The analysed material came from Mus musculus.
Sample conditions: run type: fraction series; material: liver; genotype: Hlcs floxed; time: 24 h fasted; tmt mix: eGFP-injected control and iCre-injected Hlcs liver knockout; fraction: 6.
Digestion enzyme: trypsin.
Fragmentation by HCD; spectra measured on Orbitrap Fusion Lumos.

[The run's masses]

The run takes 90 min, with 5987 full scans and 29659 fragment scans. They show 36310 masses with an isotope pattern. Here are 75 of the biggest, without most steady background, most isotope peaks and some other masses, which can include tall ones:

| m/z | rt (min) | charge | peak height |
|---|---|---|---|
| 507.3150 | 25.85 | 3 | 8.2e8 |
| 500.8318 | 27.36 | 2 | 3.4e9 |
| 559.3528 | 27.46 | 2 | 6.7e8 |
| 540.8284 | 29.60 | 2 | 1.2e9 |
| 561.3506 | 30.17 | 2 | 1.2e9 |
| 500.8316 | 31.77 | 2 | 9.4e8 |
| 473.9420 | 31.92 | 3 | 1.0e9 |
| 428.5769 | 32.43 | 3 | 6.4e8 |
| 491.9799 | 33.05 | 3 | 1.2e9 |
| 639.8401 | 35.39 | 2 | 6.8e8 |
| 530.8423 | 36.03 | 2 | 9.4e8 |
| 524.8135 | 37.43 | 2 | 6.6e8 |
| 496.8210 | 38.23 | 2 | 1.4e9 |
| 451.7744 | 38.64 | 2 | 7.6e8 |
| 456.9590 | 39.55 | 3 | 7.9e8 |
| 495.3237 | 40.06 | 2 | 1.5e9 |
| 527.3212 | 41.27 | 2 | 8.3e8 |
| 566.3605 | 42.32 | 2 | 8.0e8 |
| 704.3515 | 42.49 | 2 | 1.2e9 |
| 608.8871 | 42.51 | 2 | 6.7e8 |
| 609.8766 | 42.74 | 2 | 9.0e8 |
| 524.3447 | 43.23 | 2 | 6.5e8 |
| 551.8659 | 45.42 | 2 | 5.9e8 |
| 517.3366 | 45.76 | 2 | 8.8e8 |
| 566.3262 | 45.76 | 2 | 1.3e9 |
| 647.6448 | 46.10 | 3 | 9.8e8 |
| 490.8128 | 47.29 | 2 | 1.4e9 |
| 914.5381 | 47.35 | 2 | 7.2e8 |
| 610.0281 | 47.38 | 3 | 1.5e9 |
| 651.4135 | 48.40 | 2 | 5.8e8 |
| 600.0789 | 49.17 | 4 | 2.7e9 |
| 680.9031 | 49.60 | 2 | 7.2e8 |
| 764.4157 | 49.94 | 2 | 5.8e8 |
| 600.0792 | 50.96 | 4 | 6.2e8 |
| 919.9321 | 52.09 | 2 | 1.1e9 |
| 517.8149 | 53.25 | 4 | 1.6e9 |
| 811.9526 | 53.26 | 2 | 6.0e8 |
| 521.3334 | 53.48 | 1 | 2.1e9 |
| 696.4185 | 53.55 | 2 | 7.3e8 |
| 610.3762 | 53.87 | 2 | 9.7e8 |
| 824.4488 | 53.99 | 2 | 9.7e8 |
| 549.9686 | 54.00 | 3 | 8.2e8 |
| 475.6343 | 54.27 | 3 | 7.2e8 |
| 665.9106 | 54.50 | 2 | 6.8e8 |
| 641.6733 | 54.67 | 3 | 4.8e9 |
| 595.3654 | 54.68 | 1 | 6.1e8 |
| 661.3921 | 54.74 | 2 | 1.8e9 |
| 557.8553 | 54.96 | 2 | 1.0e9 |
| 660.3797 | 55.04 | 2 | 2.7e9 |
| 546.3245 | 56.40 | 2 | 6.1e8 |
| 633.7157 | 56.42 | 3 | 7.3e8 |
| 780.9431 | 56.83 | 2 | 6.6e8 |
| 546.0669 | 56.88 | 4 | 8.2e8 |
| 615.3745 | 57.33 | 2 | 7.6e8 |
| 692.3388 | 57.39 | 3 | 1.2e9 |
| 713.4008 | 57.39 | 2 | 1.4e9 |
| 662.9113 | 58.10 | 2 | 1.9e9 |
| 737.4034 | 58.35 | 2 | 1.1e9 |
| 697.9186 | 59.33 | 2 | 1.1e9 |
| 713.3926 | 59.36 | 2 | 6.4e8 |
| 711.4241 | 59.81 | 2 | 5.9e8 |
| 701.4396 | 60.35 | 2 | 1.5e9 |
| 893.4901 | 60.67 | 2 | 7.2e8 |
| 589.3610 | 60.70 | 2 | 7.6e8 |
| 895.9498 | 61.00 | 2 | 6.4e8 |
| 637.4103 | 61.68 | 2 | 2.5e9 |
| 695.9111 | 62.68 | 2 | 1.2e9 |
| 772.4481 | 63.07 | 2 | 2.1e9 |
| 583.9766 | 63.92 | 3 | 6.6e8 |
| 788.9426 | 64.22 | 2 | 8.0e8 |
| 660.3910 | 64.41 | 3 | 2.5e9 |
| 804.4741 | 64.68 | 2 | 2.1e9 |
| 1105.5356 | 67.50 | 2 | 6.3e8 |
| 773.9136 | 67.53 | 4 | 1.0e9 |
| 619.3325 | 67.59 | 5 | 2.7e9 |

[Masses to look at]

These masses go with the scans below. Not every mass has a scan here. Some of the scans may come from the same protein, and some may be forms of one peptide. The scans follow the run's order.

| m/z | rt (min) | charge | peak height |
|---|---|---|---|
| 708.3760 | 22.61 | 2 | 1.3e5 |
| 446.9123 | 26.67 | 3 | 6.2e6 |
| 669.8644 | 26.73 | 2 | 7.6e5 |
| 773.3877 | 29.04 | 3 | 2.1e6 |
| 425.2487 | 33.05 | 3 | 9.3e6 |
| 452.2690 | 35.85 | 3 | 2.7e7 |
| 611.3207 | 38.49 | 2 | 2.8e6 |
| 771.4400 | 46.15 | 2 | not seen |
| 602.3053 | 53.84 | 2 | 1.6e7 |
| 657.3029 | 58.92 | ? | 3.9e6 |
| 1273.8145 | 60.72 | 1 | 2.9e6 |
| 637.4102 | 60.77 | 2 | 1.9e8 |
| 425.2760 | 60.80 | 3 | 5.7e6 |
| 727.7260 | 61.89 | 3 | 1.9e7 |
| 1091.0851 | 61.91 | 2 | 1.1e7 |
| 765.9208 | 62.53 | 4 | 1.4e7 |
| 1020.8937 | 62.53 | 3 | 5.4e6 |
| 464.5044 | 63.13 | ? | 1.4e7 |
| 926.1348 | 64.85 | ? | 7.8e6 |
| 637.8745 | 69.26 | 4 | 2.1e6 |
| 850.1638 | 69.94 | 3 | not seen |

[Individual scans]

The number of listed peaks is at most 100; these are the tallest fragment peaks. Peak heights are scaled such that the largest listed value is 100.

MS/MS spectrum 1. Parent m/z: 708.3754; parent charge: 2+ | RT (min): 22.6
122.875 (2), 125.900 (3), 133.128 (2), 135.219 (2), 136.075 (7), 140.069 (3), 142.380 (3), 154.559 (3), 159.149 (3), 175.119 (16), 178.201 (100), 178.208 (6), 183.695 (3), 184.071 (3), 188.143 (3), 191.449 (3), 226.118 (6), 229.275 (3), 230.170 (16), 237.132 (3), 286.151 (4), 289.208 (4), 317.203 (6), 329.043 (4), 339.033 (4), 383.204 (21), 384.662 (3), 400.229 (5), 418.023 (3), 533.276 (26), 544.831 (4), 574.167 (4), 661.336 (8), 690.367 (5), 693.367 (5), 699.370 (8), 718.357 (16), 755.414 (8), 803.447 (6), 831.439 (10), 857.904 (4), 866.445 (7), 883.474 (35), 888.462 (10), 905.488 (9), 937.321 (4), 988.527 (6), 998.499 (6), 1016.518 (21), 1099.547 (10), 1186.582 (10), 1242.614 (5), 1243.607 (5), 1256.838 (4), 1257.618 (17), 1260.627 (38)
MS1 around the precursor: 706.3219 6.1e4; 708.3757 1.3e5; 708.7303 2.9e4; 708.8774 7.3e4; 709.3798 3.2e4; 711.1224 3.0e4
What each peak is: 175.119 (y_1); 400.229 (y_3); 755.414 (y_7); 883.474 (y_8); 998.499 (y_9); 1099.547 (y_10); 317.203 (b_1); 533.276 (b_3); 661.336 (b_4); 718.357 (b_5); 831.439 (b_6); 888.462 (b_7); 1016.518 (b_8); 286.151 (y_2-NH3); 383.204 (y_3-NH3); 866.445 (y_8-NH3); 289.208 (a_1); 803.447 (a_6); 988.527 (a_8); 699.370 (p-H2O^2); 226.118 (internal QP); 230.170 (intact tag)
Call: [+229.1629]-STDQGLGQPQR
Assignment confidence: 99%

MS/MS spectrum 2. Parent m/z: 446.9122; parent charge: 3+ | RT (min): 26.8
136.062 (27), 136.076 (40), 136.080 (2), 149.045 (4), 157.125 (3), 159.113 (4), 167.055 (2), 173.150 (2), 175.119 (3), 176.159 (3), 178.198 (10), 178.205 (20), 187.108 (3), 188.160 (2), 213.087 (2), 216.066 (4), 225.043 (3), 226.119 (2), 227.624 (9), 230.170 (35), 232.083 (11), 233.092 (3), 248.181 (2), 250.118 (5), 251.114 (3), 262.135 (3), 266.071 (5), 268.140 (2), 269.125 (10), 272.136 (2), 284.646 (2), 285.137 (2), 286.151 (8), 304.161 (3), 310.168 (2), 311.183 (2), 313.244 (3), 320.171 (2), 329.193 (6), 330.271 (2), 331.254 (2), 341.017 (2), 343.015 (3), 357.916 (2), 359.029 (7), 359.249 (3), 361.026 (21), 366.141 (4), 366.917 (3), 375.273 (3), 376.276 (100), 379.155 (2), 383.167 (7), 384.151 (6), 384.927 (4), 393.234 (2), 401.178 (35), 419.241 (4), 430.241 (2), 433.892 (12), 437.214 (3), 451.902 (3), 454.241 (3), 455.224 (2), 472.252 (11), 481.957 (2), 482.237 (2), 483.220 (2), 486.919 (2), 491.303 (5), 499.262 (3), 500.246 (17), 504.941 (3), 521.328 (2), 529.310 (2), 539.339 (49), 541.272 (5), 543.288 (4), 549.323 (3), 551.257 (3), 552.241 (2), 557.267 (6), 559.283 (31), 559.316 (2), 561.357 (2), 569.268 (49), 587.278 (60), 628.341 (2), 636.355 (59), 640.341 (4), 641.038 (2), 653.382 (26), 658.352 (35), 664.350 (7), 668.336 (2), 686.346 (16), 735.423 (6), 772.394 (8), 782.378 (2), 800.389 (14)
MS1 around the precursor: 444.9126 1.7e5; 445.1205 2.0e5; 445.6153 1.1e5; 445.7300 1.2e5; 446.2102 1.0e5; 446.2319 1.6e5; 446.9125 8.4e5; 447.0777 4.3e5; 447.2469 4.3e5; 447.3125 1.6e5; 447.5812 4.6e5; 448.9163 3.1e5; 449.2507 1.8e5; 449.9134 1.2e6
What each peak is: 376.276 (y_1); 539.339 (y_2); 653.382 (y_3); 286.151 (b_2); 401.178 (b_3); 500.246 (b_4); 587.278 (b_5); 686.346 (b_6); 800.389 (b_7); 359.249 (y_1-NH3); 521.328 (y_2-H2O); 636.355 (y_3-NH3); 735.423 (y_4-NH3); 268.140 (b_2-H2O); 269.125 (b_2-NH3); 383.167 (b_3-H2O); 384.151 (b_3-NH3); 483.220 (b_4-NH3); 569.268 (b_5-H2O); 285.137 (b_5-H2O^2); 668.336 (b_6-H2O); 782.378 (b_7-H2O); 472.252 (a_4); 559.283 (a_5); 658.352 (a_6); 772.394 (a_7); 159.113 (internal VS-CO); 187.108 (internal VS); 272.136 (internal RD); 136.076 (Y immonium); 230.170 (intact tag)
Call: ERDVSVNYK[+229.1629]
Assignment confidence: 99%

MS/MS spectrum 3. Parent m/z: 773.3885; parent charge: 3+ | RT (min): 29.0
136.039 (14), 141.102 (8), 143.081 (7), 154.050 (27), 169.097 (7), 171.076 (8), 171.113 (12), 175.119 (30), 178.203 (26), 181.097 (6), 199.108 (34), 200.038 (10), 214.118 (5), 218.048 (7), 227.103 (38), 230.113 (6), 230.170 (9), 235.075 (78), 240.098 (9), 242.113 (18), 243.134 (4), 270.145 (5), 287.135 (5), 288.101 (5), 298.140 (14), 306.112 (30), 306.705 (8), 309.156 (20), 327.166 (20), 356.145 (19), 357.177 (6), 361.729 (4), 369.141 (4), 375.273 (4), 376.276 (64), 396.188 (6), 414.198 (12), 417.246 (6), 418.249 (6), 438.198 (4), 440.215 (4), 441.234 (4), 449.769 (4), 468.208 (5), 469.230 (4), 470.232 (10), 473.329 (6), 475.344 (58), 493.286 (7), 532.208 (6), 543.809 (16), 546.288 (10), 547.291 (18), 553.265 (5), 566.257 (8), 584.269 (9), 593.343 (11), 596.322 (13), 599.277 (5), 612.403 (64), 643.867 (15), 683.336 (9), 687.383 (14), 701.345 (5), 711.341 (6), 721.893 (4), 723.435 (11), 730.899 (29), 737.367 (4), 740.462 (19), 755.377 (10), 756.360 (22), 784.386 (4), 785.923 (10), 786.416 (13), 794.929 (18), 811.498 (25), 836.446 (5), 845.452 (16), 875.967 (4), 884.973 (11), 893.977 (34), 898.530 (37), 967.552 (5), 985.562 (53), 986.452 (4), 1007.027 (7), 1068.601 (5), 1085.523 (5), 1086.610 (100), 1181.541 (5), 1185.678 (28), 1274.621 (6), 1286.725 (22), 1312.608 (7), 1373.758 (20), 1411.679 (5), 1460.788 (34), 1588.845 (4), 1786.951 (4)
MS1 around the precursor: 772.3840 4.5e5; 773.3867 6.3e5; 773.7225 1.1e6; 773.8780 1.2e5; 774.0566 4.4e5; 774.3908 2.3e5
What each peak is: 376.276 (y_1); 475.344 (y_2); 612.403 (y_3); 306.705 (y_3^2); 740.462 (y_4); 811.498 (y_5); 898.530 (y_6); 449.769 (y_6^2); 985.562 (y_7); 493.286 (y_7^2); 1086.610 (y_8); 543.809 (y_8^2); 1185.678 (y_9); 593.343 (y_9^2); 1286.725 (y_10); 643.867 (y_10^2); 1373.758 (y_11); 687.383 (y_11^2); 1460.788 (y_12); 730.899 (y_12^2); 1588.845 (y_13); 794.929 (y_13^2); 845.452 (y_14^2); 1786.951 (y_15); 893.977 (y_15^2); 1007.027 (y_17^2); 235.075 (b_2); 306.112 (b_3); 532.208 (b_5); 723.435 (y_4-NH3); 967.552 (y_7-H2O); 1068.601 (y_8-H2O); 721.893 (y_12-H2O^2); 785.923 (y_13-H2O^2); 786.416 (y_13-NH3^2); 836.446 (y_14-H2O^2); 884.973 (y_15-H2O^2); 171.076 (b_2-CH4SO); 242.113 (b_3-CH4SO); 288.101 (b_3-H2O); 468.208 (b_5-CH4SO); 141.102 (internal AP-CO); 169.097 (internal AP); 171.113 (internal PT-CO); 181.097 (internal PT-H2O); 199.108 (internal PT); 227.103 (internal PE); 230.113 (internal TQ); 287.135 (internal SAQ); 298.140 (internal APE); 309.156 (internal PTQ-H2O); 327.166 (internal PTQ); 414.198 (internal PTQS); 553.265 (internal PEPTQ); 230.170 (intact tag)
Call: SM[+15.9949]APEPTQSSTVTSSAQHVK[+229.1629]
Assignment confidence: 99%

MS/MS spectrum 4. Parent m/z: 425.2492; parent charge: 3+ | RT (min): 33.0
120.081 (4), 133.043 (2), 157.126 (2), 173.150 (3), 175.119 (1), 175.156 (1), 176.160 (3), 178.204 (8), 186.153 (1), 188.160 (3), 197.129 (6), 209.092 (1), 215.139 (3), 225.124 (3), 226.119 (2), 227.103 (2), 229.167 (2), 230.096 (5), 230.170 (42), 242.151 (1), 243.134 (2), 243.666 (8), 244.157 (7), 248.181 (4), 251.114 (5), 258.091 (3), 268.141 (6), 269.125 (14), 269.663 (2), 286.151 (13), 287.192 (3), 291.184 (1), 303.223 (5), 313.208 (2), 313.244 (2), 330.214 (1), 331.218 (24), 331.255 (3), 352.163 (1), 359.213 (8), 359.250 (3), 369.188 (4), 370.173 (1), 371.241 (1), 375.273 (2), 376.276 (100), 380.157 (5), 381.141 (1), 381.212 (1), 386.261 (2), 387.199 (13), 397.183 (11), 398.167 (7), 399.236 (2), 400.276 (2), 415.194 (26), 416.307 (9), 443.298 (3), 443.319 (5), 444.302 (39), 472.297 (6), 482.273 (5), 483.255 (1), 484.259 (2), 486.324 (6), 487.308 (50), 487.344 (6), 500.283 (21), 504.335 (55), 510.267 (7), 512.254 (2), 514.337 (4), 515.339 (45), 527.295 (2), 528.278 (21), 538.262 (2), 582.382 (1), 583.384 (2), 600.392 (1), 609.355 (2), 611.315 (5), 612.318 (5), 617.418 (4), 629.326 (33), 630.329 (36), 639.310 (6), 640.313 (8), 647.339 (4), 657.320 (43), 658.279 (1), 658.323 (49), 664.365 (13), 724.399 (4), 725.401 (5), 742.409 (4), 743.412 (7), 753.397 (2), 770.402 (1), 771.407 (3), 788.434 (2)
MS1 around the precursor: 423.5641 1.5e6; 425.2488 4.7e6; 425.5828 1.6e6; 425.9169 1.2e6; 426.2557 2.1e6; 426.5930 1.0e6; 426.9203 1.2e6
What each peak is: 376.276 (y_1); 504.335 (y_2); 617.418 (y_3); 286.151 (b_2); 415.194 (b_3); 528.278 (b_4); 657.320 (b_5); 770.402 (b_6); 359.250 (y_1-NH3); 486.324 (y_2-H2O); 487.308 (y_2-NH3); 244.157 (y_2-NH3^2); 600.392 (y_3-NH3); 268.141 (b_2-H2O); 269.125 (b_2-NH3); 397.183 (b_3-H2O); 398.167 (b_3-NH3); 510.267 (b_4-H2O); 639.310 (b_5-H2O); 387.199 (a_3); 500.283 (a_4); 629.326 (a_5); 742.409 (a_6); 215.139 (internal EL-CO); 225.124 (internal EL-H2O); 242.151 (internal LQ); 243.134 (internal EL); 399.236 (internal REL); 230.170 (intact tag)
Call: ERELELQK[+229.1629]
Assignment confidence: 99%

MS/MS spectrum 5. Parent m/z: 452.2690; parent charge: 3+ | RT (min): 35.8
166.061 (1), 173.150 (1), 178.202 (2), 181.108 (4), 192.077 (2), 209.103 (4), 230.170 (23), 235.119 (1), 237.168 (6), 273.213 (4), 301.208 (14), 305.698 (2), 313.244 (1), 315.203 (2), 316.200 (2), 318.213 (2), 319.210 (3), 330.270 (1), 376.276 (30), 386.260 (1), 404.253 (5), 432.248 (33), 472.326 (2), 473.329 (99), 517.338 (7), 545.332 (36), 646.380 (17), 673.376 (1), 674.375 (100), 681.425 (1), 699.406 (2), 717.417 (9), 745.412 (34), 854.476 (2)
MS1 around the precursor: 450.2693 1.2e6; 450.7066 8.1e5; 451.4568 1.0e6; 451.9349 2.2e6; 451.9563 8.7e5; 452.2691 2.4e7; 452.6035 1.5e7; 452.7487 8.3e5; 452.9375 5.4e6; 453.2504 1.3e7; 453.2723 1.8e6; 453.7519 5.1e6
What each peak is: 376.276 (y_1); 473.329 (y_2); 237.168 (y_2^2); 305.698 (y_3^2); 681.425 (y_4); 301.208 (b_1); 432.248 (b_2); 545.332 (b_3); 674.375 (b_4); 745.412 (b_5); 273.213 (a_1); 404.253 (a_2); 517.338 (a_3); 646.380 (a_4); 717.417 (a_5); 181.108 (internal AH-CO); 209.103 (internal AH); 235.119 (internal HP); 230.170 (intact tag)
Call: [+229.1629]-AMLEAHPK[+229.1629]
Assignment confidence: 99%

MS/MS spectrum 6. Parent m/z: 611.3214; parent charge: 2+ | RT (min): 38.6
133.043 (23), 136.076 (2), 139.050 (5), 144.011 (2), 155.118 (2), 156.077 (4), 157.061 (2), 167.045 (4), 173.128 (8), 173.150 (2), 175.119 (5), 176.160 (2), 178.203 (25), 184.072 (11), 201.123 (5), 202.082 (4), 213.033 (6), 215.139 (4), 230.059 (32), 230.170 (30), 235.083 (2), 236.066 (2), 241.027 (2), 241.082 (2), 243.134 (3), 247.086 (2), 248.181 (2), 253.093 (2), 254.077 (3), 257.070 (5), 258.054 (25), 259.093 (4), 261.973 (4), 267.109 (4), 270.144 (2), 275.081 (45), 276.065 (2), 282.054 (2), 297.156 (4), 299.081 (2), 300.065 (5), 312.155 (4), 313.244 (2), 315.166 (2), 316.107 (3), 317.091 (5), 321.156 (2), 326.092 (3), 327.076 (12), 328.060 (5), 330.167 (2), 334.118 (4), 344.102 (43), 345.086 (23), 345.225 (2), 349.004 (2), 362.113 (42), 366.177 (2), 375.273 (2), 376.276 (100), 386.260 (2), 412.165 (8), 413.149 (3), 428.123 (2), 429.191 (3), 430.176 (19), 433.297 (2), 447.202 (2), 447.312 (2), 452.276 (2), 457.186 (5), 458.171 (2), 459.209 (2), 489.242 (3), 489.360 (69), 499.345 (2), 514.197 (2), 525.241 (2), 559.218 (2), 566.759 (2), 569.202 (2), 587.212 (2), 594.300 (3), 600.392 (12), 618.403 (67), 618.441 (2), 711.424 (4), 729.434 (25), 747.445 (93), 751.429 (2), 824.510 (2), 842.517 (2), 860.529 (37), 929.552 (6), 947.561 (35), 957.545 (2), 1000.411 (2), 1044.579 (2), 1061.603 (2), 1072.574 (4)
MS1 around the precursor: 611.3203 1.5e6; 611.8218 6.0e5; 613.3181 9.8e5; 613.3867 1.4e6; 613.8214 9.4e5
What each peak is: 376.276 (y_1); 489.360 (y_2); 618.403 (y_3); 747.445 (y_4); 860.529 (y_5); 947.561 (y_6); 1061.603 (y_7); 275.081 (b_2); 362.113 (b_3); 600.392 (y_3-H2O); 729.434 (y_4-H2O); 842.517 (y_5-H2O); 929.552 (y_6-H2O); 1044.579 (y_7-NH3); 257.070 (b_2-H2O); 258.054 (b_2-NH3); 344.102 (b_3-H2O); 345.086 (b_3-NH3); 457.186 (b_4-H2O); 458.171 (b_4-NH3); 587.212 (b_5-NH3); 133.043 (a_1); 247.086 (a_2); 334.118 (a_3); 173.128 (internal SL-CO); 184.072 (internal NS-H2O); 201.123 (internal SL); 202.082 (internal NS); 215.139 (internal LE-CO); 241.082 (internal EE-H2O); 243.134 (internal LE); 259.093 (internal EE); 297.156 (internal NSL-H2O); 312.155 (internal SLE-H2O); 315.166 (internal NSL); 330.167 (internal SLE); 459.209 (internal SLEE); 230.170 (intact tag)
Call: C[+57.0215]NSLEEIK[+229.1629]
Assignment confidence: 99%

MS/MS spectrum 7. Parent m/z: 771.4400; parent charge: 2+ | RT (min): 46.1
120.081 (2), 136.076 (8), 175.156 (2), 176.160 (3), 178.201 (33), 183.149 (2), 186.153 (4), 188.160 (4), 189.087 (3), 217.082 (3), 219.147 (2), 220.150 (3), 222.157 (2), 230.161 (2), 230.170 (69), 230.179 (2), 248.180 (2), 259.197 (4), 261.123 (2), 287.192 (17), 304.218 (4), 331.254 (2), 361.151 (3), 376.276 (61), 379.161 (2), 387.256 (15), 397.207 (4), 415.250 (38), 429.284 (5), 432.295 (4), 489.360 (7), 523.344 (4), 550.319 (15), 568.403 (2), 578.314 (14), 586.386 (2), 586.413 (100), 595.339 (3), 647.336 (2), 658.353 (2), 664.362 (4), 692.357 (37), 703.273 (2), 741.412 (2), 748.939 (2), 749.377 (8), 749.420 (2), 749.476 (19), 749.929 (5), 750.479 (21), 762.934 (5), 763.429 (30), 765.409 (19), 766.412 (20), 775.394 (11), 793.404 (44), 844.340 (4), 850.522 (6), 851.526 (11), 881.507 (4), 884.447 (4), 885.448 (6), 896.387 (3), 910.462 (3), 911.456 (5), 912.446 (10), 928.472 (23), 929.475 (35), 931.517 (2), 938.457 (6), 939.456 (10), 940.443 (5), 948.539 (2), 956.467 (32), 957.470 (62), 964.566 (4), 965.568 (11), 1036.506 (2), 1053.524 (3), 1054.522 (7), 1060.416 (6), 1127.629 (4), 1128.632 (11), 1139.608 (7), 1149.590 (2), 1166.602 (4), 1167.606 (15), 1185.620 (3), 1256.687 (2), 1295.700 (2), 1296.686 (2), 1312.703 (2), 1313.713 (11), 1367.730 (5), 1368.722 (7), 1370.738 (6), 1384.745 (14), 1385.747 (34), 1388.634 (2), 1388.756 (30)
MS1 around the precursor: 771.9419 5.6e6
What each peak is: 376.276 (y_1); 489.360 (y_2); 586.413 (y_3); 749.476 (y_4); 850.522 (y_5); 964.566 (y_6); 1127.629 (y_7); 287.192 (b_1); 415.250 (b_2); 578.314 (b_3); 692.357 (b_4); 793.404 (b_5); 956.467 (b_6); 1053.524 (b_7); 1166.602 (b_8); 568.403 (y_3-H2O); 775.394 (b_5-H2O); 938.457 (b_6-H2O); 259.197 (a_1); 387.256 (a_2); 550.319 (a_3); 664.362 (a_4); 765.409 (a_5); 928.472 (a_6); 762.934 (p-NH3^2); 261.123 (internal YP); 361.151 (internal YNT-H2O); 379.161 (internal YNT); 136.076 (Y immonium); 230.170 (intact tag)
Call: [+229.1629]-GQYNTYPIK[+229.1629]
Assignment confidence: 99%

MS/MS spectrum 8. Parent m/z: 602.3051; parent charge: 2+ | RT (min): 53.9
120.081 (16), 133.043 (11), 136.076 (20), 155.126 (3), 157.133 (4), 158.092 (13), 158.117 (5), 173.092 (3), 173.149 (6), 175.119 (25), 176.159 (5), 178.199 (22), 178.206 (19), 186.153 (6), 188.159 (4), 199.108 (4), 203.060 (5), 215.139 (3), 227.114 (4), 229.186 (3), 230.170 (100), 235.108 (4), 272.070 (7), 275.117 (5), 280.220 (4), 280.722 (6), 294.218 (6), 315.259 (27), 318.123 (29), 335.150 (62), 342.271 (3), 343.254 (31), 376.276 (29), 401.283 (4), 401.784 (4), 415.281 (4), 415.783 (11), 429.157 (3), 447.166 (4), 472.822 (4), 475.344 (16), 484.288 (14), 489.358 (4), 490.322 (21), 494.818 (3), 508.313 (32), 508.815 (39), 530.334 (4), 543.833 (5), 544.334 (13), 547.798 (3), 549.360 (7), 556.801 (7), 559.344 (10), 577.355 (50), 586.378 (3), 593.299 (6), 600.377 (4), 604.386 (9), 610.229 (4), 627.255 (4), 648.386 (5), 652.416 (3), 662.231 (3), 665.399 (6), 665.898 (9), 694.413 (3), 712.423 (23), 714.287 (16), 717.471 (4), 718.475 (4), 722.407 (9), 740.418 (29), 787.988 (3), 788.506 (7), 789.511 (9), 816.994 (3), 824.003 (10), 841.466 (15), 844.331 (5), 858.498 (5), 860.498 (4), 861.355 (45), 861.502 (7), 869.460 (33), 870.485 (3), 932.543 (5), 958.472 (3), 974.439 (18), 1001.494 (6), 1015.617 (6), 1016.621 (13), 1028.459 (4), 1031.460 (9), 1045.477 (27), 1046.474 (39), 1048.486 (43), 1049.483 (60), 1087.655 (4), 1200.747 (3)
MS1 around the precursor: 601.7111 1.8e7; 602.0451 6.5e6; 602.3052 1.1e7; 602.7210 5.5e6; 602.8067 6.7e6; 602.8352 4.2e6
What each peak is: 175.119 (y_1); 335.150 (y_2); 627.255 (y_4); 714.287 (y_5); 861.355 (y_6); 343.254 (b_1); 490.322 (b_2); 577.355 (b_3); 740.418 (b_4); 869.460 (b_5); 158.092 (y_1-NH3); 318.123 (y_2-NH3); 447.166 (y_3-NH3); 610.229 (y_4-NH3); 844.331 (y_6-NH3); 559.344 (b_3-H2O); 722.407 (b_4-H2O); 315.259 (a_1); 549.360 (a_3); 712.423 (a_4); 841.466 (a_5); 593.299 (p-H2O^2); 120.081 (F immonium); 133.043 (C(cam) immonium); 136.076 (Y immonium); 230.170 (intact tag)
Call: [+229.1629]-IFSYEC[+57.0215]R
Assignment confidence: 99%
Probably co-isolated: [+229.1629]-K[+229.1629]LEADALEVK[+229.1629] (3+, m/z 601.71): 376.276 (y_1); 475.344 (y_2); 604.386 (y_3); 717.471 (y_4); 788.506 (y_5); 1015.617 (b_5)

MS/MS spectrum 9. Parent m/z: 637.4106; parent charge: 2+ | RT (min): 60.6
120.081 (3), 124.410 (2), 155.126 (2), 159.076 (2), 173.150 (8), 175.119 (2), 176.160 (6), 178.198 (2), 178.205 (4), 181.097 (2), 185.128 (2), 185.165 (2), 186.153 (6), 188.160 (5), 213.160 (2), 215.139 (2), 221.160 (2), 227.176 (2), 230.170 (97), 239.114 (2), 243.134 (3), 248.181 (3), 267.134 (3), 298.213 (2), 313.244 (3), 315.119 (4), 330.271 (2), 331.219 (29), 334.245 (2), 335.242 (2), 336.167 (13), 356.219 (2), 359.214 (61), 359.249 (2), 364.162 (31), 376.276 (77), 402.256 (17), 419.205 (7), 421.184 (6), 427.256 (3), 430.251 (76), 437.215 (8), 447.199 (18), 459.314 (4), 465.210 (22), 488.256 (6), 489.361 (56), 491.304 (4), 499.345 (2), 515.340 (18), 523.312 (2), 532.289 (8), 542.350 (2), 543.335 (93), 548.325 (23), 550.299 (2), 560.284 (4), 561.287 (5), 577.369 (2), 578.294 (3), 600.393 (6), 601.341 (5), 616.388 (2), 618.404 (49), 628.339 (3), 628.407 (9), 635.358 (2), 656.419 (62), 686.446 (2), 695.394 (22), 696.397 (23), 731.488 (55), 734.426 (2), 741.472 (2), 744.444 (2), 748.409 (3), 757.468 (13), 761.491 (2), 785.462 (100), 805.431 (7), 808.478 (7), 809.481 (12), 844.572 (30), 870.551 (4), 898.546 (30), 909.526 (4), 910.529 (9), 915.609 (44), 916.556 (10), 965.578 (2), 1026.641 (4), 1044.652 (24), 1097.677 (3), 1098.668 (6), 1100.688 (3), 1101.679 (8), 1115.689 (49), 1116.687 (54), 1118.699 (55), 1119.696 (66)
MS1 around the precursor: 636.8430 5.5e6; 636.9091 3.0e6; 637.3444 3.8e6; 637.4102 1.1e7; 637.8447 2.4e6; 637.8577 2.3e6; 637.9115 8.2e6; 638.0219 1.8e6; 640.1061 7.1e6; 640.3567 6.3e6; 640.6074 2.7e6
What each peak is: 376.276 (y_1); 489.361 (y_2); 618.404 (y_3); 731.488 (y_4); 844.572 (y_5); 915.609 (y_6); 359.214 (b_1); 430.251 (b_2); 543.335 (b_3); 656.419 (b_4); 785.462 (b_5); 898.546 (b_6); 359.249 (y_1-NH3); 600.393 (y_3-H2O); 331.219 (a_1); 402.256 (a_2); 515.340 (a_3); 757.468 (a_5); 870.551 (a_6); 628.407 (p-H2O^2); 185.128 (internal AL); 215.139 (internal LE-CO); 227.176 (internal LL); 243.134 (internal LE); 298.213 (internal ALL); 356.219 (internal LLE); 427.256 (internal ALLE); 230.170 (intact tag)
Call: [+229.1629]-EALLELK[+229.1629]
Assignment confidence: 98%

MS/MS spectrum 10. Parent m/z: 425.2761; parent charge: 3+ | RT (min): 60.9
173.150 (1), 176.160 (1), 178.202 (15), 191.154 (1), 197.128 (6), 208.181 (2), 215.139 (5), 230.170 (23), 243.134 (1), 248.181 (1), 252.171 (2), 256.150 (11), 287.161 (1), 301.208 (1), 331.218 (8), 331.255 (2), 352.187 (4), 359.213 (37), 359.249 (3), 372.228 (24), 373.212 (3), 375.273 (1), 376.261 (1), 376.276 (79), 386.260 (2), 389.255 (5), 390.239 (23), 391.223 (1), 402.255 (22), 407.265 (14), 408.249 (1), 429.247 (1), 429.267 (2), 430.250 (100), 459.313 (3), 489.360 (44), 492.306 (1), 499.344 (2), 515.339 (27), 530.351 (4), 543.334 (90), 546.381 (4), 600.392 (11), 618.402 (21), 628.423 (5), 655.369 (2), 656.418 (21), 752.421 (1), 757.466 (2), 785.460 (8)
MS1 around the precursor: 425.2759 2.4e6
Same neutral mass as scan 9, at another charge and at about the same time. Recurring here: scan 9's b_1, b_2, b_3, b_4, b_5, y_1, y_2 and y_3.
What each peak is: 376.276 (y_1); 489.360 (y_2); 618.402 (y_3); 359.213 (b_1); 430.250 (b_2); 543.334 (b_3); 656.418 (b_4); 785.460 (b_5); 359.249 (y_1-NH3); 600.392 (y_3-H2O); 331.218 (a_1); 402.255 (a_2); 515.339 (a_3); 628.423 (a_4); 757.466 (a_5); 215.139 (internal LE-CO); 243.134 (internal LE); 230.170 (intact tag)
Call: [+229.1629]-EALLELK[+229.1629]
Assignment confidence: 95%

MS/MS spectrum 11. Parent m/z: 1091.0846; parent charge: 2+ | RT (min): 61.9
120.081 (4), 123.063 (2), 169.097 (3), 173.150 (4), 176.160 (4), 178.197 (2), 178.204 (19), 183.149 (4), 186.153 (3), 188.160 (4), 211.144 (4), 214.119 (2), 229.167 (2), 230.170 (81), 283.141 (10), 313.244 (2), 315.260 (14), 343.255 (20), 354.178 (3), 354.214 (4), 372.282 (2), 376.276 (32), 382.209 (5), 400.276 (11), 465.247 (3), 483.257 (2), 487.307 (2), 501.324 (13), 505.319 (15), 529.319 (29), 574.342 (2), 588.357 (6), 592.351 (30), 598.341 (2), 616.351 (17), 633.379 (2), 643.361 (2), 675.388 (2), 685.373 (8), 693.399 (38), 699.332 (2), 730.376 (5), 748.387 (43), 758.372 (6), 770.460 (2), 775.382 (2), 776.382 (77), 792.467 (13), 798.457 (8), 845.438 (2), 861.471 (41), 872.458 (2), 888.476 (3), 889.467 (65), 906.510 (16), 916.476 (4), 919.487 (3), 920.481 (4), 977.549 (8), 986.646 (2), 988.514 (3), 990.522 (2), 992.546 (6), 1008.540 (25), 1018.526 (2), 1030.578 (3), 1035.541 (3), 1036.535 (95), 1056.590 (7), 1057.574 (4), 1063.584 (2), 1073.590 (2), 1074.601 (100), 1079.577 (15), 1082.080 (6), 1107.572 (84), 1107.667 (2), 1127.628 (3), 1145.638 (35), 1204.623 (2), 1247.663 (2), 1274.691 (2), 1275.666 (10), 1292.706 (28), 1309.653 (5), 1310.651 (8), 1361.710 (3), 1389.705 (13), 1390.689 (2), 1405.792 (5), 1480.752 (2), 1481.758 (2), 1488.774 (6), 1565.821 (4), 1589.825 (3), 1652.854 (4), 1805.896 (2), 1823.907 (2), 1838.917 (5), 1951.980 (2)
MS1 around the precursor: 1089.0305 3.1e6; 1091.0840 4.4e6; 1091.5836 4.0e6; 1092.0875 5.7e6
What each peak is: 376.276 (y_1); 505.319 (y_2); 592.351 (y_3); 693.399 (y_4); 792.467 (y_5); 906.510 (y_6); 977.549 (y_7); 1074.601 (y_8); 1145.638 (y_9); 1292.706 (y_10); 1405.792 (y_11); 1565.821 (y_12); 1652.854 (y_13); 1838.917 (y_15); 343.255 (b_1); 400.276 (b_2); 529.319 (b_3); 616.351 (b_4); 776.382 (b_5); 889.467 (b_6); 1036.535 (b_7); 1107.572 (b_8); 1204.623 (b_9); 1275.666 (b_10); 1389.705 (b_11); 1488.774 (b_12); 1589.825 (b_13); 1805.896 (b_15); 487.307 (y_2-H2O); 574.342 (y_3-H2O); 675.388 (y_4-H2O); 1056.590 (y_8-H2O); 1057.574 (y_8-NH3); 1127.628 (y_9-H2O); 1274.691 (y_10-H2O); 598.341 (b_4-H2O); 758.372 (b_5-H2O); 1018.526 (b_7-H2O); 315.260 (a_1); 372.282 (a_2); 501.324 (a_3); 588.357 (a_4); 748.387 (a_5); 861.471 (a_6); 1008.540 (a_7); 1079.577 (a_8); 1247.663 (a_10); 1361.710 (a_11); 1082.080 (p-H2O^2); 169.097 (internal AP); 214.119 (internal NV); 283.141 (internal PAN); 354.178 (internal APAN); 382.209 (internal PANV); 483.257 (internal PANVT); 120.081 (F immonium); 230.170 (intact tag)
Call: [+229.1629]-LGESC[+57.0215]IFAPANVTSEK[+229.1629]
Assignment confidence: 99%

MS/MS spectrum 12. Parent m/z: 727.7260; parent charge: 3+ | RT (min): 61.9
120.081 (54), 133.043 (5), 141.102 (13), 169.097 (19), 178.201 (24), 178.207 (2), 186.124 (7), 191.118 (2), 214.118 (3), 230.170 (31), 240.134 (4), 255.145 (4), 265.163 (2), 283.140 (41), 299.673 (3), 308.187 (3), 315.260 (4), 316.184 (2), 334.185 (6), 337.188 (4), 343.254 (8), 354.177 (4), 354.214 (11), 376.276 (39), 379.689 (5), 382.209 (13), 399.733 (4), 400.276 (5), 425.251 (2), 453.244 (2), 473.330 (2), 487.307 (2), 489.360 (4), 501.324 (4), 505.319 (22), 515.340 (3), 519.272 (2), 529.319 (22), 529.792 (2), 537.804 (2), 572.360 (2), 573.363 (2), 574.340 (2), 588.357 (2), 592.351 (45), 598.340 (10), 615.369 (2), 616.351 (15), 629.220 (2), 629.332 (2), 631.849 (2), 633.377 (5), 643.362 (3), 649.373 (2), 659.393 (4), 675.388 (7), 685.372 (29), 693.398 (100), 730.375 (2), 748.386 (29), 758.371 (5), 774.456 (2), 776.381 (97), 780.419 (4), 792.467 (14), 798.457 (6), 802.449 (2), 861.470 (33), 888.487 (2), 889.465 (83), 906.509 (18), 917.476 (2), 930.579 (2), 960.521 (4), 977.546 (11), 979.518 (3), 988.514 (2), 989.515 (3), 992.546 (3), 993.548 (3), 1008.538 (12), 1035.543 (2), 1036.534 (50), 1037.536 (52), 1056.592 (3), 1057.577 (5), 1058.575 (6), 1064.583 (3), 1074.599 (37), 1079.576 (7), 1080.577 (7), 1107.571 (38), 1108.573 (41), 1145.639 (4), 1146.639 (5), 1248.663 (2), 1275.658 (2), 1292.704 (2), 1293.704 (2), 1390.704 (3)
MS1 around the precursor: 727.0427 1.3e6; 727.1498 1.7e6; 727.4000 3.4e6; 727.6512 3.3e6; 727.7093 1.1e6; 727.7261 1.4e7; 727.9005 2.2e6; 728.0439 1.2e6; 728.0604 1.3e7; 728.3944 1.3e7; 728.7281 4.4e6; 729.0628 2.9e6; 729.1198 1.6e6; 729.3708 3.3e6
Same neutral mass as scan 11, in a different charge state and at about the same time. Recurring here: scan 11's y_3, y_4, y_5, y_6, y_7, y_8, y_9 and y_10.
What each peak is: 376.276 (y_1); 505.319 (y_2); 592.351 (y_3); 693.398 (y_4); 792.467 (y_5); 906.509 (y_6); 977.546 (y_7); 1074.599 (y_8); 537.804 (y_8^2); 1145.639 (y_9); 1292.704 (y_10); 343.254 (b_1); 400.276 (b_2); 529.319 (b_3); 616.351 (b_4); 776.381 (b_5); 889.465 (b_6); 1036.534 (b_7); 1107.571 (b_8); 1275.658 (b_10); 487.307 (y_2-H2O); 574.340 (y_3-H2O); 675.388 (y_4-H2O); 774.456 (y_5-H2O); 960.521 (y_7-NH3); 1056.592 (y_8-H2O); 1057.577 (y_8-NH3); 598.340 (b_4-H2O); 758.371 (b_5-H2O); 315.260 (a_1); 501.324 (a_3); 588.357 (a_4); 748.386 (a_5); 861.470 (a_6); 1008.538 (a_7); 1079.576 (a_8); 141.102 (internal AP-CO); 169.097 (internal AP); 186.124 (internal NV-CO); 214.118 (internal NV); 240.134 (internal APA); 283.140 (internal PAN); 354.177 (internal APAN); 382.209 (internal PANV); 120.081 (F immonium); 133.043 (C(cam) immonium); 230.170 (intact tag); 1037.536 (b_7+i); 1058.575 (y_8-NH3+i); 1080.577 (a_8+i); 1108.573 (b_8+i); 1146.639 (y_9+i); 1293.704 (y_10+i)
Call: [+229.1629]-LGESC[+57.0215]IFAPANVTSEK[+229.1629]
Assignment confidence: 99%

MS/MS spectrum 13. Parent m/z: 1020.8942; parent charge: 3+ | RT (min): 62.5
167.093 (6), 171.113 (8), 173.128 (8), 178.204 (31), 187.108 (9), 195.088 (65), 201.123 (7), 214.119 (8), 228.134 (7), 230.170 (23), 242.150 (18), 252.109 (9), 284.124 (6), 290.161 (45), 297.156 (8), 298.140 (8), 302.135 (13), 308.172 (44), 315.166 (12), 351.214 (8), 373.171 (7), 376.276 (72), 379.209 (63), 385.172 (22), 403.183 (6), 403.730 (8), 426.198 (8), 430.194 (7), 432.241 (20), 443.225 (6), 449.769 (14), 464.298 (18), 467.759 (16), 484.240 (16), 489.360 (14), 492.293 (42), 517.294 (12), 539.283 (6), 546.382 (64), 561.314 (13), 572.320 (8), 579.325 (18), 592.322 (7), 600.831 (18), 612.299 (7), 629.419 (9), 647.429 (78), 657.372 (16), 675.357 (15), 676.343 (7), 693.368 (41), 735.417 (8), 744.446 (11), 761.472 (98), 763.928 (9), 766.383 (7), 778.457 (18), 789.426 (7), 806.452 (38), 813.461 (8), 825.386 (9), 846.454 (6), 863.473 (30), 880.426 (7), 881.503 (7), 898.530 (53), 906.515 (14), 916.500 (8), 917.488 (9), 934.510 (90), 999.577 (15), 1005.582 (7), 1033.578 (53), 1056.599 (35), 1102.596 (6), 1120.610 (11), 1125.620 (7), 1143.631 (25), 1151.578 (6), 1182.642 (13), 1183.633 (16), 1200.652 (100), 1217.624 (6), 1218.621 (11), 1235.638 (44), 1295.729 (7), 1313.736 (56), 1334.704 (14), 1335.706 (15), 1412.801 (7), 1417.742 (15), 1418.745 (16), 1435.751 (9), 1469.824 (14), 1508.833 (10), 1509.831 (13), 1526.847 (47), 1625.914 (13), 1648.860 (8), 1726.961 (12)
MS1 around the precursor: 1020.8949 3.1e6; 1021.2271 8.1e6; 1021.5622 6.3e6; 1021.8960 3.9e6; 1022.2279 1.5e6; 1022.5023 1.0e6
What each peak is: 376.276 (y_1); 489.360 (y_2); 546.382 (y_3); 647.429 (y_4); 761.472 (y_5); 898.530 (y_6); 449.769 (y_6^2); 999.577 (y_7); 1056.599 (y_8); 1143.631 (y_9); 572.320 (y_9^2); 1200.652 (y_10); 600.831 (y_10^2); 1313.736 (y_11); 657.372 (y_11^2); 1412.801 (y_12); 1469.824 (y_13); 735.417 (y_13^2); 1526.847 (y_14); 763.928 (y_14^2); 1625.914 (y_15); 813.461 (y_15^2); 1726.961 (y_16); 195.088 (b_2); 308.172 (b_3); 379.209 (b_4); 492.293 (b_5); 579.325 (b_6); 693.368 (b_7); 806.452 (b_8); 403.730 (b_8^2); 863.473 (b_9); 432.241 (b_9^2); 934.510 (b_10); 467.759 (b_10^2); 1033.578 (b_11); 517.294 (b_11^2); 1120.610 (b_12); 1235.638 (b_13); 1334.704 (b_14); 1435.751 (b_15); 1648.860 (b_18); 629.419 (y_4-H2O); 744.446 (y_5-NH3); 881.503 (y_6-NH3); 1125.620 (y_9-H2O); 1182.642 (y_10-H2O); 1183.633 (y_10-NH3); 592.322 (y_10-NH3^2); 1295.729 (y_11-H2O); 1508.833 (y_14-H2O); 1509.831 (y_14-NH3); 561.314 (b_6-H2O); 675.357 (b_7-H2O); 676.343 (b_7-NH3); 789.426 (b_8-NH3); 846.454 (b_9-NH3); 916.500 (b_10-H2O); 917.488 (b_10-NH3); 1102.596 (b_12-H2O); 1217.624 (b_13-H2O); 1218.621 (b_13-NH3); 1417.742 (b_15-H2O); 167.093 (a_2); 351.214 (a_4); 464.298 (a_5); 778.457 (a_8); 906.515 (a_10); 1005.582 (a_11); 171.113 (internal GL); 173.128 (internal LS-CO); 187.108 (internal VS); 201.123 (internal LS); 214.119 (internal VGG); 228.134 (internal NL); 242.150 (internal GLA); 252.109 (internal HN); 284.124 (internal VSD-H2O); 297.156 (internal LSN-H2O); 302.135 (internal VSD); 315.166 (internal LSN); 373.171 (internal AVSD); 403.183 (internal SDVT); 230.170 (intact tag); 1335.706 (b_14+i); 1418.745 (b_15-H2O+i)
Call: HGLALSNLGAVSDVTVGGVIGSGTHNTGIK[+229.1629]
Assignment confidence: 99%

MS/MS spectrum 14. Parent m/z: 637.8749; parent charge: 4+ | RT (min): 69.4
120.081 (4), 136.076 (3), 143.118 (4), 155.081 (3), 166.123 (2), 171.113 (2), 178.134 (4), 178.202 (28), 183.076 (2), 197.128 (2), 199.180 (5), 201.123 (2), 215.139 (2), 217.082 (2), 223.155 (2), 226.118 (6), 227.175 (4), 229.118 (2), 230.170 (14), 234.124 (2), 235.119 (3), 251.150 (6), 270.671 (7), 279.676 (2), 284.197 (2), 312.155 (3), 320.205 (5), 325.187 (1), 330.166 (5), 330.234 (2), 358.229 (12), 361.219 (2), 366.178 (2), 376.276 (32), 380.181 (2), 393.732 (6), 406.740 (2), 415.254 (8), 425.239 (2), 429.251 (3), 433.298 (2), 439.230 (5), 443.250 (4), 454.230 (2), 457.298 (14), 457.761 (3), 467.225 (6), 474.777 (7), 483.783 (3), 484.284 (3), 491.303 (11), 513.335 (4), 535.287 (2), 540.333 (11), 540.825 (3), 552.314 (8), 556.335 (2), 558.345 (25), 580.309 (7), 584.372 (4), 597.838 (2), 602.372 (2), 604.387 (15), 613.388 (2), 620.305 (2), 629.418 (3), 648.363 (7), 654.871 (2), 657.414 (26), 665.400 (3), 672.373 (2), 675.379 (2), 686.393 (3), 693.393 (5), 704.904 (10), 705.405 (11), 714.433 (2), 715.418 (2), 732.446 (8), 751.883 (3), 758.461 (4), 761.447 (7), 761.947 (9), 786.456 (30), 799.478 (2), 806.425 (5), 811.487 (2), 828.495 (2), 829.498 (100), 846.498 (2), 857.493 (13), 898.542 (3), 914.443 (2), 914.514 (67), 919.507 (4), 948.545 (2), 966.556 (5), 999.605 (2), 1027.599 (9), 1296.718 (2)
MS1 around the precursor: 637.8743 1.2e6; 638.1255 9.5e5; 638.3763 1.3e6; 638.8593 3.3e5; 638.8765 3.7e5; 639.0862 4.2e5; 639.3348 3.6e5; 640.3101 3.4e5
What each peak is: 376.276 (y_1); 491.303 (y_2); 604.387 (y_3); 732.446 (y_4); 829.498 (y_5); 415.254 (y_5^2); 966.556 (y_6); 483.783 (y_6^2); 597.838 (y_8^2); 648.363 (y_9^2); 704.904 (y_10^2); 761.447 (y_11^2); 846.498 (y_13^2); 358.229 (b_1); 457.298 (b_2); 558.345 (b_3); 657.414 (b_4); 786.456 (b_5); 857.493 (b_6); 914.514 (b_7); 1027.599 (b_8); 714.433 (y_4-H2O); 715.418 (y_4-NH3); 811.487 (y_5-H2O); 406.740 (y_5-NH3^2); 948.545 (y_6-H2O); 474.777 (y_6-H2O^2); 330.234 (a_1); 629.418 (a_4); 758.461 (a_5); 999.605 (a_8); 143.118 (internal GI-CO); 171.113 (internal GI); 197.128 (internal LT-H2O); 199.180 (internal IL-CO); 201.123 (internal VT); 215.139 (internal LT); 217.082 (internal TD); 223.155 (internal LH-CO); 226.118 (internal PQ); 227.175 (internal IL); 229.118 (internal VE); 235.119 (internal HP); 251.150 (internal LH); 284.197 (internal GIL); 312.155 (internal TVE-H2O); 330.166 (internal TVE); 366.178 (internal DLH); 443.250 (internal LLTD); 454.230 (internal PQLD); 467.225 (internal TDLH); 230.170 (intact tag); 484.284 (y_6^2+i); 705.405 (y_10^2+i); 761.947 (y_11^2+i)
Call: [+229.1629]-QVTVEAGILLTDLHPQLDK[+229.1629]
Assignment confidence: 99%

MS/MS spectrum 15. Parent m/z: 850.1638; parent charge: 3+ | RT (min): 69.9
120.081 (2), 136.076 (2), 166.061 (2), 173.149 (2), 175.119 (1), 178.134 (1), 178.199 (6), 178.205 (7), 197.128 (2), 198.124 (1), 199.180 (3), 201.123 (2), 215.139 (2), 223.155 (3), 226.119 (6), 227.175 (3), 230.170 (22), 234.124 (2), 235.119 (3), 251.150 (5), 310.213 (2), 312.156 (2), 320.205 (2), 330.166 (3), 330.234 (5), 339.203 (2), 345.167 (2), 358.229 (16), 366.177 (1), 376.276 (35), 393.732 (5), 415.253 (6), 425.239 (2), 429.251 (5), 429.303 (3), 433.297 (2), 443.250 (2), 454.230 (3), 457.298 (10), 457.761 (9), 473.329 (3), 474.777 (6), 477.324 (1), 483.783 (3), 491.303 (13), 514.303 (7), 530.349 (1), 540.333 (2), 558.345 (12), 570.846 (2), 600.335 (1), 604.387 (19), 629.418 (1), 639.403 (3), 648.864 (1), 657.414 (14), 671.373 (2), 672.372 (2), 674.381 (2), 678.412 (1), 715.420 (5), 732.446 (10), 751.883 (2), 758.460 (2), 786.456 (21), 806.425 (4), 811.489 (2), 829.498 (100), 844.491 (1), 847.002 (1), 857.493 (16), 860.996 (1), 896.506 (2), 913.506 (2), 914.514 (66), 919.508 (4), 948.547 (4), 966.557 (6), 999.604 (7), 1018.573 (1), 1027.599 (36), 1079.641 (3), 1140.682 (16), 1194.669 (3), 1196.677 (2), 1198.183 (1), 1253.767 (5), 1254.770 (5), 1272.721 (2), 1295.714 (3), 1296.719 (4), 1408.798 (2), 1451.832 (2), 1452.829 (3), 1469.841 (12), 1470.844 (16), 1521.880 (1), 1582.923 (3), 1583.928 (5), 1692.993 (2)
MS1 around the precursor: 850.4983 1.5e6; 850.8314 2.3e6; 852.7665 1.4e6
Same neutral mass as scan 14, in a different charge state and at about the same time. Recurring here: scan 14's y_1, y_2, y_3, y_4, y_5, y_5^2, y_6 and y_6^2.
What each peak is: 376.276 (y_1); 491.303 (y_2); 604.387 (y_3); 732.446 (y_4); 829.498 (y_5); 415.253 (y_5^2); 966.557 (y_6); 483.783 (y_6^2); 1079.641 (y_7); 1194.669 (y_8); 1295.714 (y_9); 1408.798 (y_10); 1521.880 (y_11); 358.229 (b_1); 457.298 (b_2); 558.345 (b_3); 657.414 (b_4); 786.456 (b_5); 857.493 (b_6); 914.514 (b_7); 1027.599 (b_8); 1140.682 (b_9); 1253.767 (b_10); 1469.841 (b_12); 1582.923 (b_13); 715.420 (y_4-NH3); 811.489 (y_5-H2O); 948.547 (y_6-H2O); 474.777 (y_6-H2O^2); 639.403 (b_4-H2O); 896.506 (b_7-H2O); 1451.832 (b_12-H2O); 330.234 (a_1); 429.303 (a_2); 530.349 (a_3); 629.418 (a_4); 758.460 (a_5); 999.604 (a_8); 844.491 (p-NH3^3); 197.128 (internal LT-H2O); 198.124 (internal PQ-CO); 199.180 (internal IL-CO); 201.123 (internal VT); 215.139 (internal LT); 223.155 (internal LH-CO); 226.119 (internal PQ); 227.175 (internal IL); 235.119 (internal HP); 251.150 (internal LH); 312.156 (internal TVE-H2O); 330.166 (internal TVE); 339.203 (internal PQL); 366.177 (internal DLH); 443.250 (internal LLTD); 454.230 (internal PQLD); 230.170 (intact tag); 1254.770 (b_10+i); 1296.719 (y_9+i); 1452.829 (b_12-H2O+i); 1470.844 (b_12+i)
Call: [+229.1629]-QVTVEAGILLTDLHPQLDK[+229.1629]
Assignment confidence: 99%

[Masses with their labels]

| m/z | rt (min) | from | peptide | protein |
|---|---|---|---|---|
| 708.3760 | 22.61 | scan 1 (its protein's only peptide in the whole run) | [+229.1629]-STDQGLGQPQR | Tgfbr3 (rests on one peptide) |
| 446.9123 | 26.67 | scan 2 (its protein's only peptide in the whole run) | ERDVSVNYK[+229.1629] | Sqor (rests on one peptide) |
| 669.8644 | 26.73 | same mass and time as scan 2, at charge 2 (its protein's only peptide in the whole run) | ERDVSVNYK[+229.1629] | Sqor (rests on one peptide) |
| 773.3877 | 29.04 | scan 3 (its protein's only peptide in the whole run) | SM[+15.9949]APEPTQSSTVTSSAQHVK[+229.1629] | Bltp3b (rests on one peptide) |
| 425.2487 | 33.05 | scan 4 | ERELELQK[+229.1629] | Sptan1 |
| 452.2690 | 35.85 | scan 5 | [+229.1629]-AMLEAHPK[+229.1629] | Gulo |
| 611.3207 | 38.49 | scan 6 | C[+57.0215]NSLEEIK[+229.1629] | Sptan1 |
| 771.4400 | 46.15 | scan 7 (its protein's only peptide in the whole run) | [+229.1629]-GQYNTYPIK[+229.1629] | Sec61a1 (rests on one peptide) |
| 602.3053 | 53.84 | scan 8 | [+229.1629]-IFSYEC[+57.0215]R | Gulo |
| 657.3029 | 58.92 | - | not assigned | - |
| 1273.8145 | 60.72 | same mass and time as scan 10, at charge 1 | [+229.1629]-EALLELK[+229.1629] | Gulo |
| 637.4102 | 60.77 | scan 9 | [+229.1629]-EALLELK[+229.1629] | Gulo |
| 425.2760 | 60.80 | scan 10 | [+229.1629]-EALLELK[+229.1629] | Gulo |
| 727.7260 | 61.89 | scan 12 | [+229.1629]-LGESC[+57.0215]IFAPANVTSEK[+229.1629] | Hsd17b10 |
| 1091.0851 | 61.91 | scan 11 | [+229.1629]-LGESC[+57.0215]IFAPANVTSEK[+229.1629] | Hsd17b10 |
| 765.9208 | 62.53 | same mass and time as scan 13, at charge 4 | HGLALSNLGAVSDVTVGGVIGSGTHNTGIK[+229.1629] | Gulo |
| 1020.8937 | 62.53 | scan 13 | HGLALSNLGAVSDVTVGGVIGSGTHNTGIK[+229.1629] | Gulo |
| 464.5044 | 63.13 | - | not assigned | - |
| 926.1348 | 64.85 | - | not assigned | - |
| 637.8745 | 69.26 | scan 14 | [+229.1629]-QVTVEAGILLTDLHPQLDK[+229.1629] | Gulo |
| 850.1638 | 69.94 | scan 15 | [+229.1629]-QVTVEAGILLTDLHPQLDK[+229.1629] | Gulo |

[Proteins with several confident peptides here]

- Scans 4 and 6: 2 peptides of Spectrin alpha chain, non-erythrocytic 1 (Sptan1, P16546). These scans cover residues 2120-2127 and 2188-2195 of its 2472 residues.
- Scans 5, 8, 9, 10, 13, 14 and 15: 5 peptides of L-gulonolactone oxidase (Gulo, P58710). These scans cover residues 84-132, 295-301 and 318-332 of its 440 residues.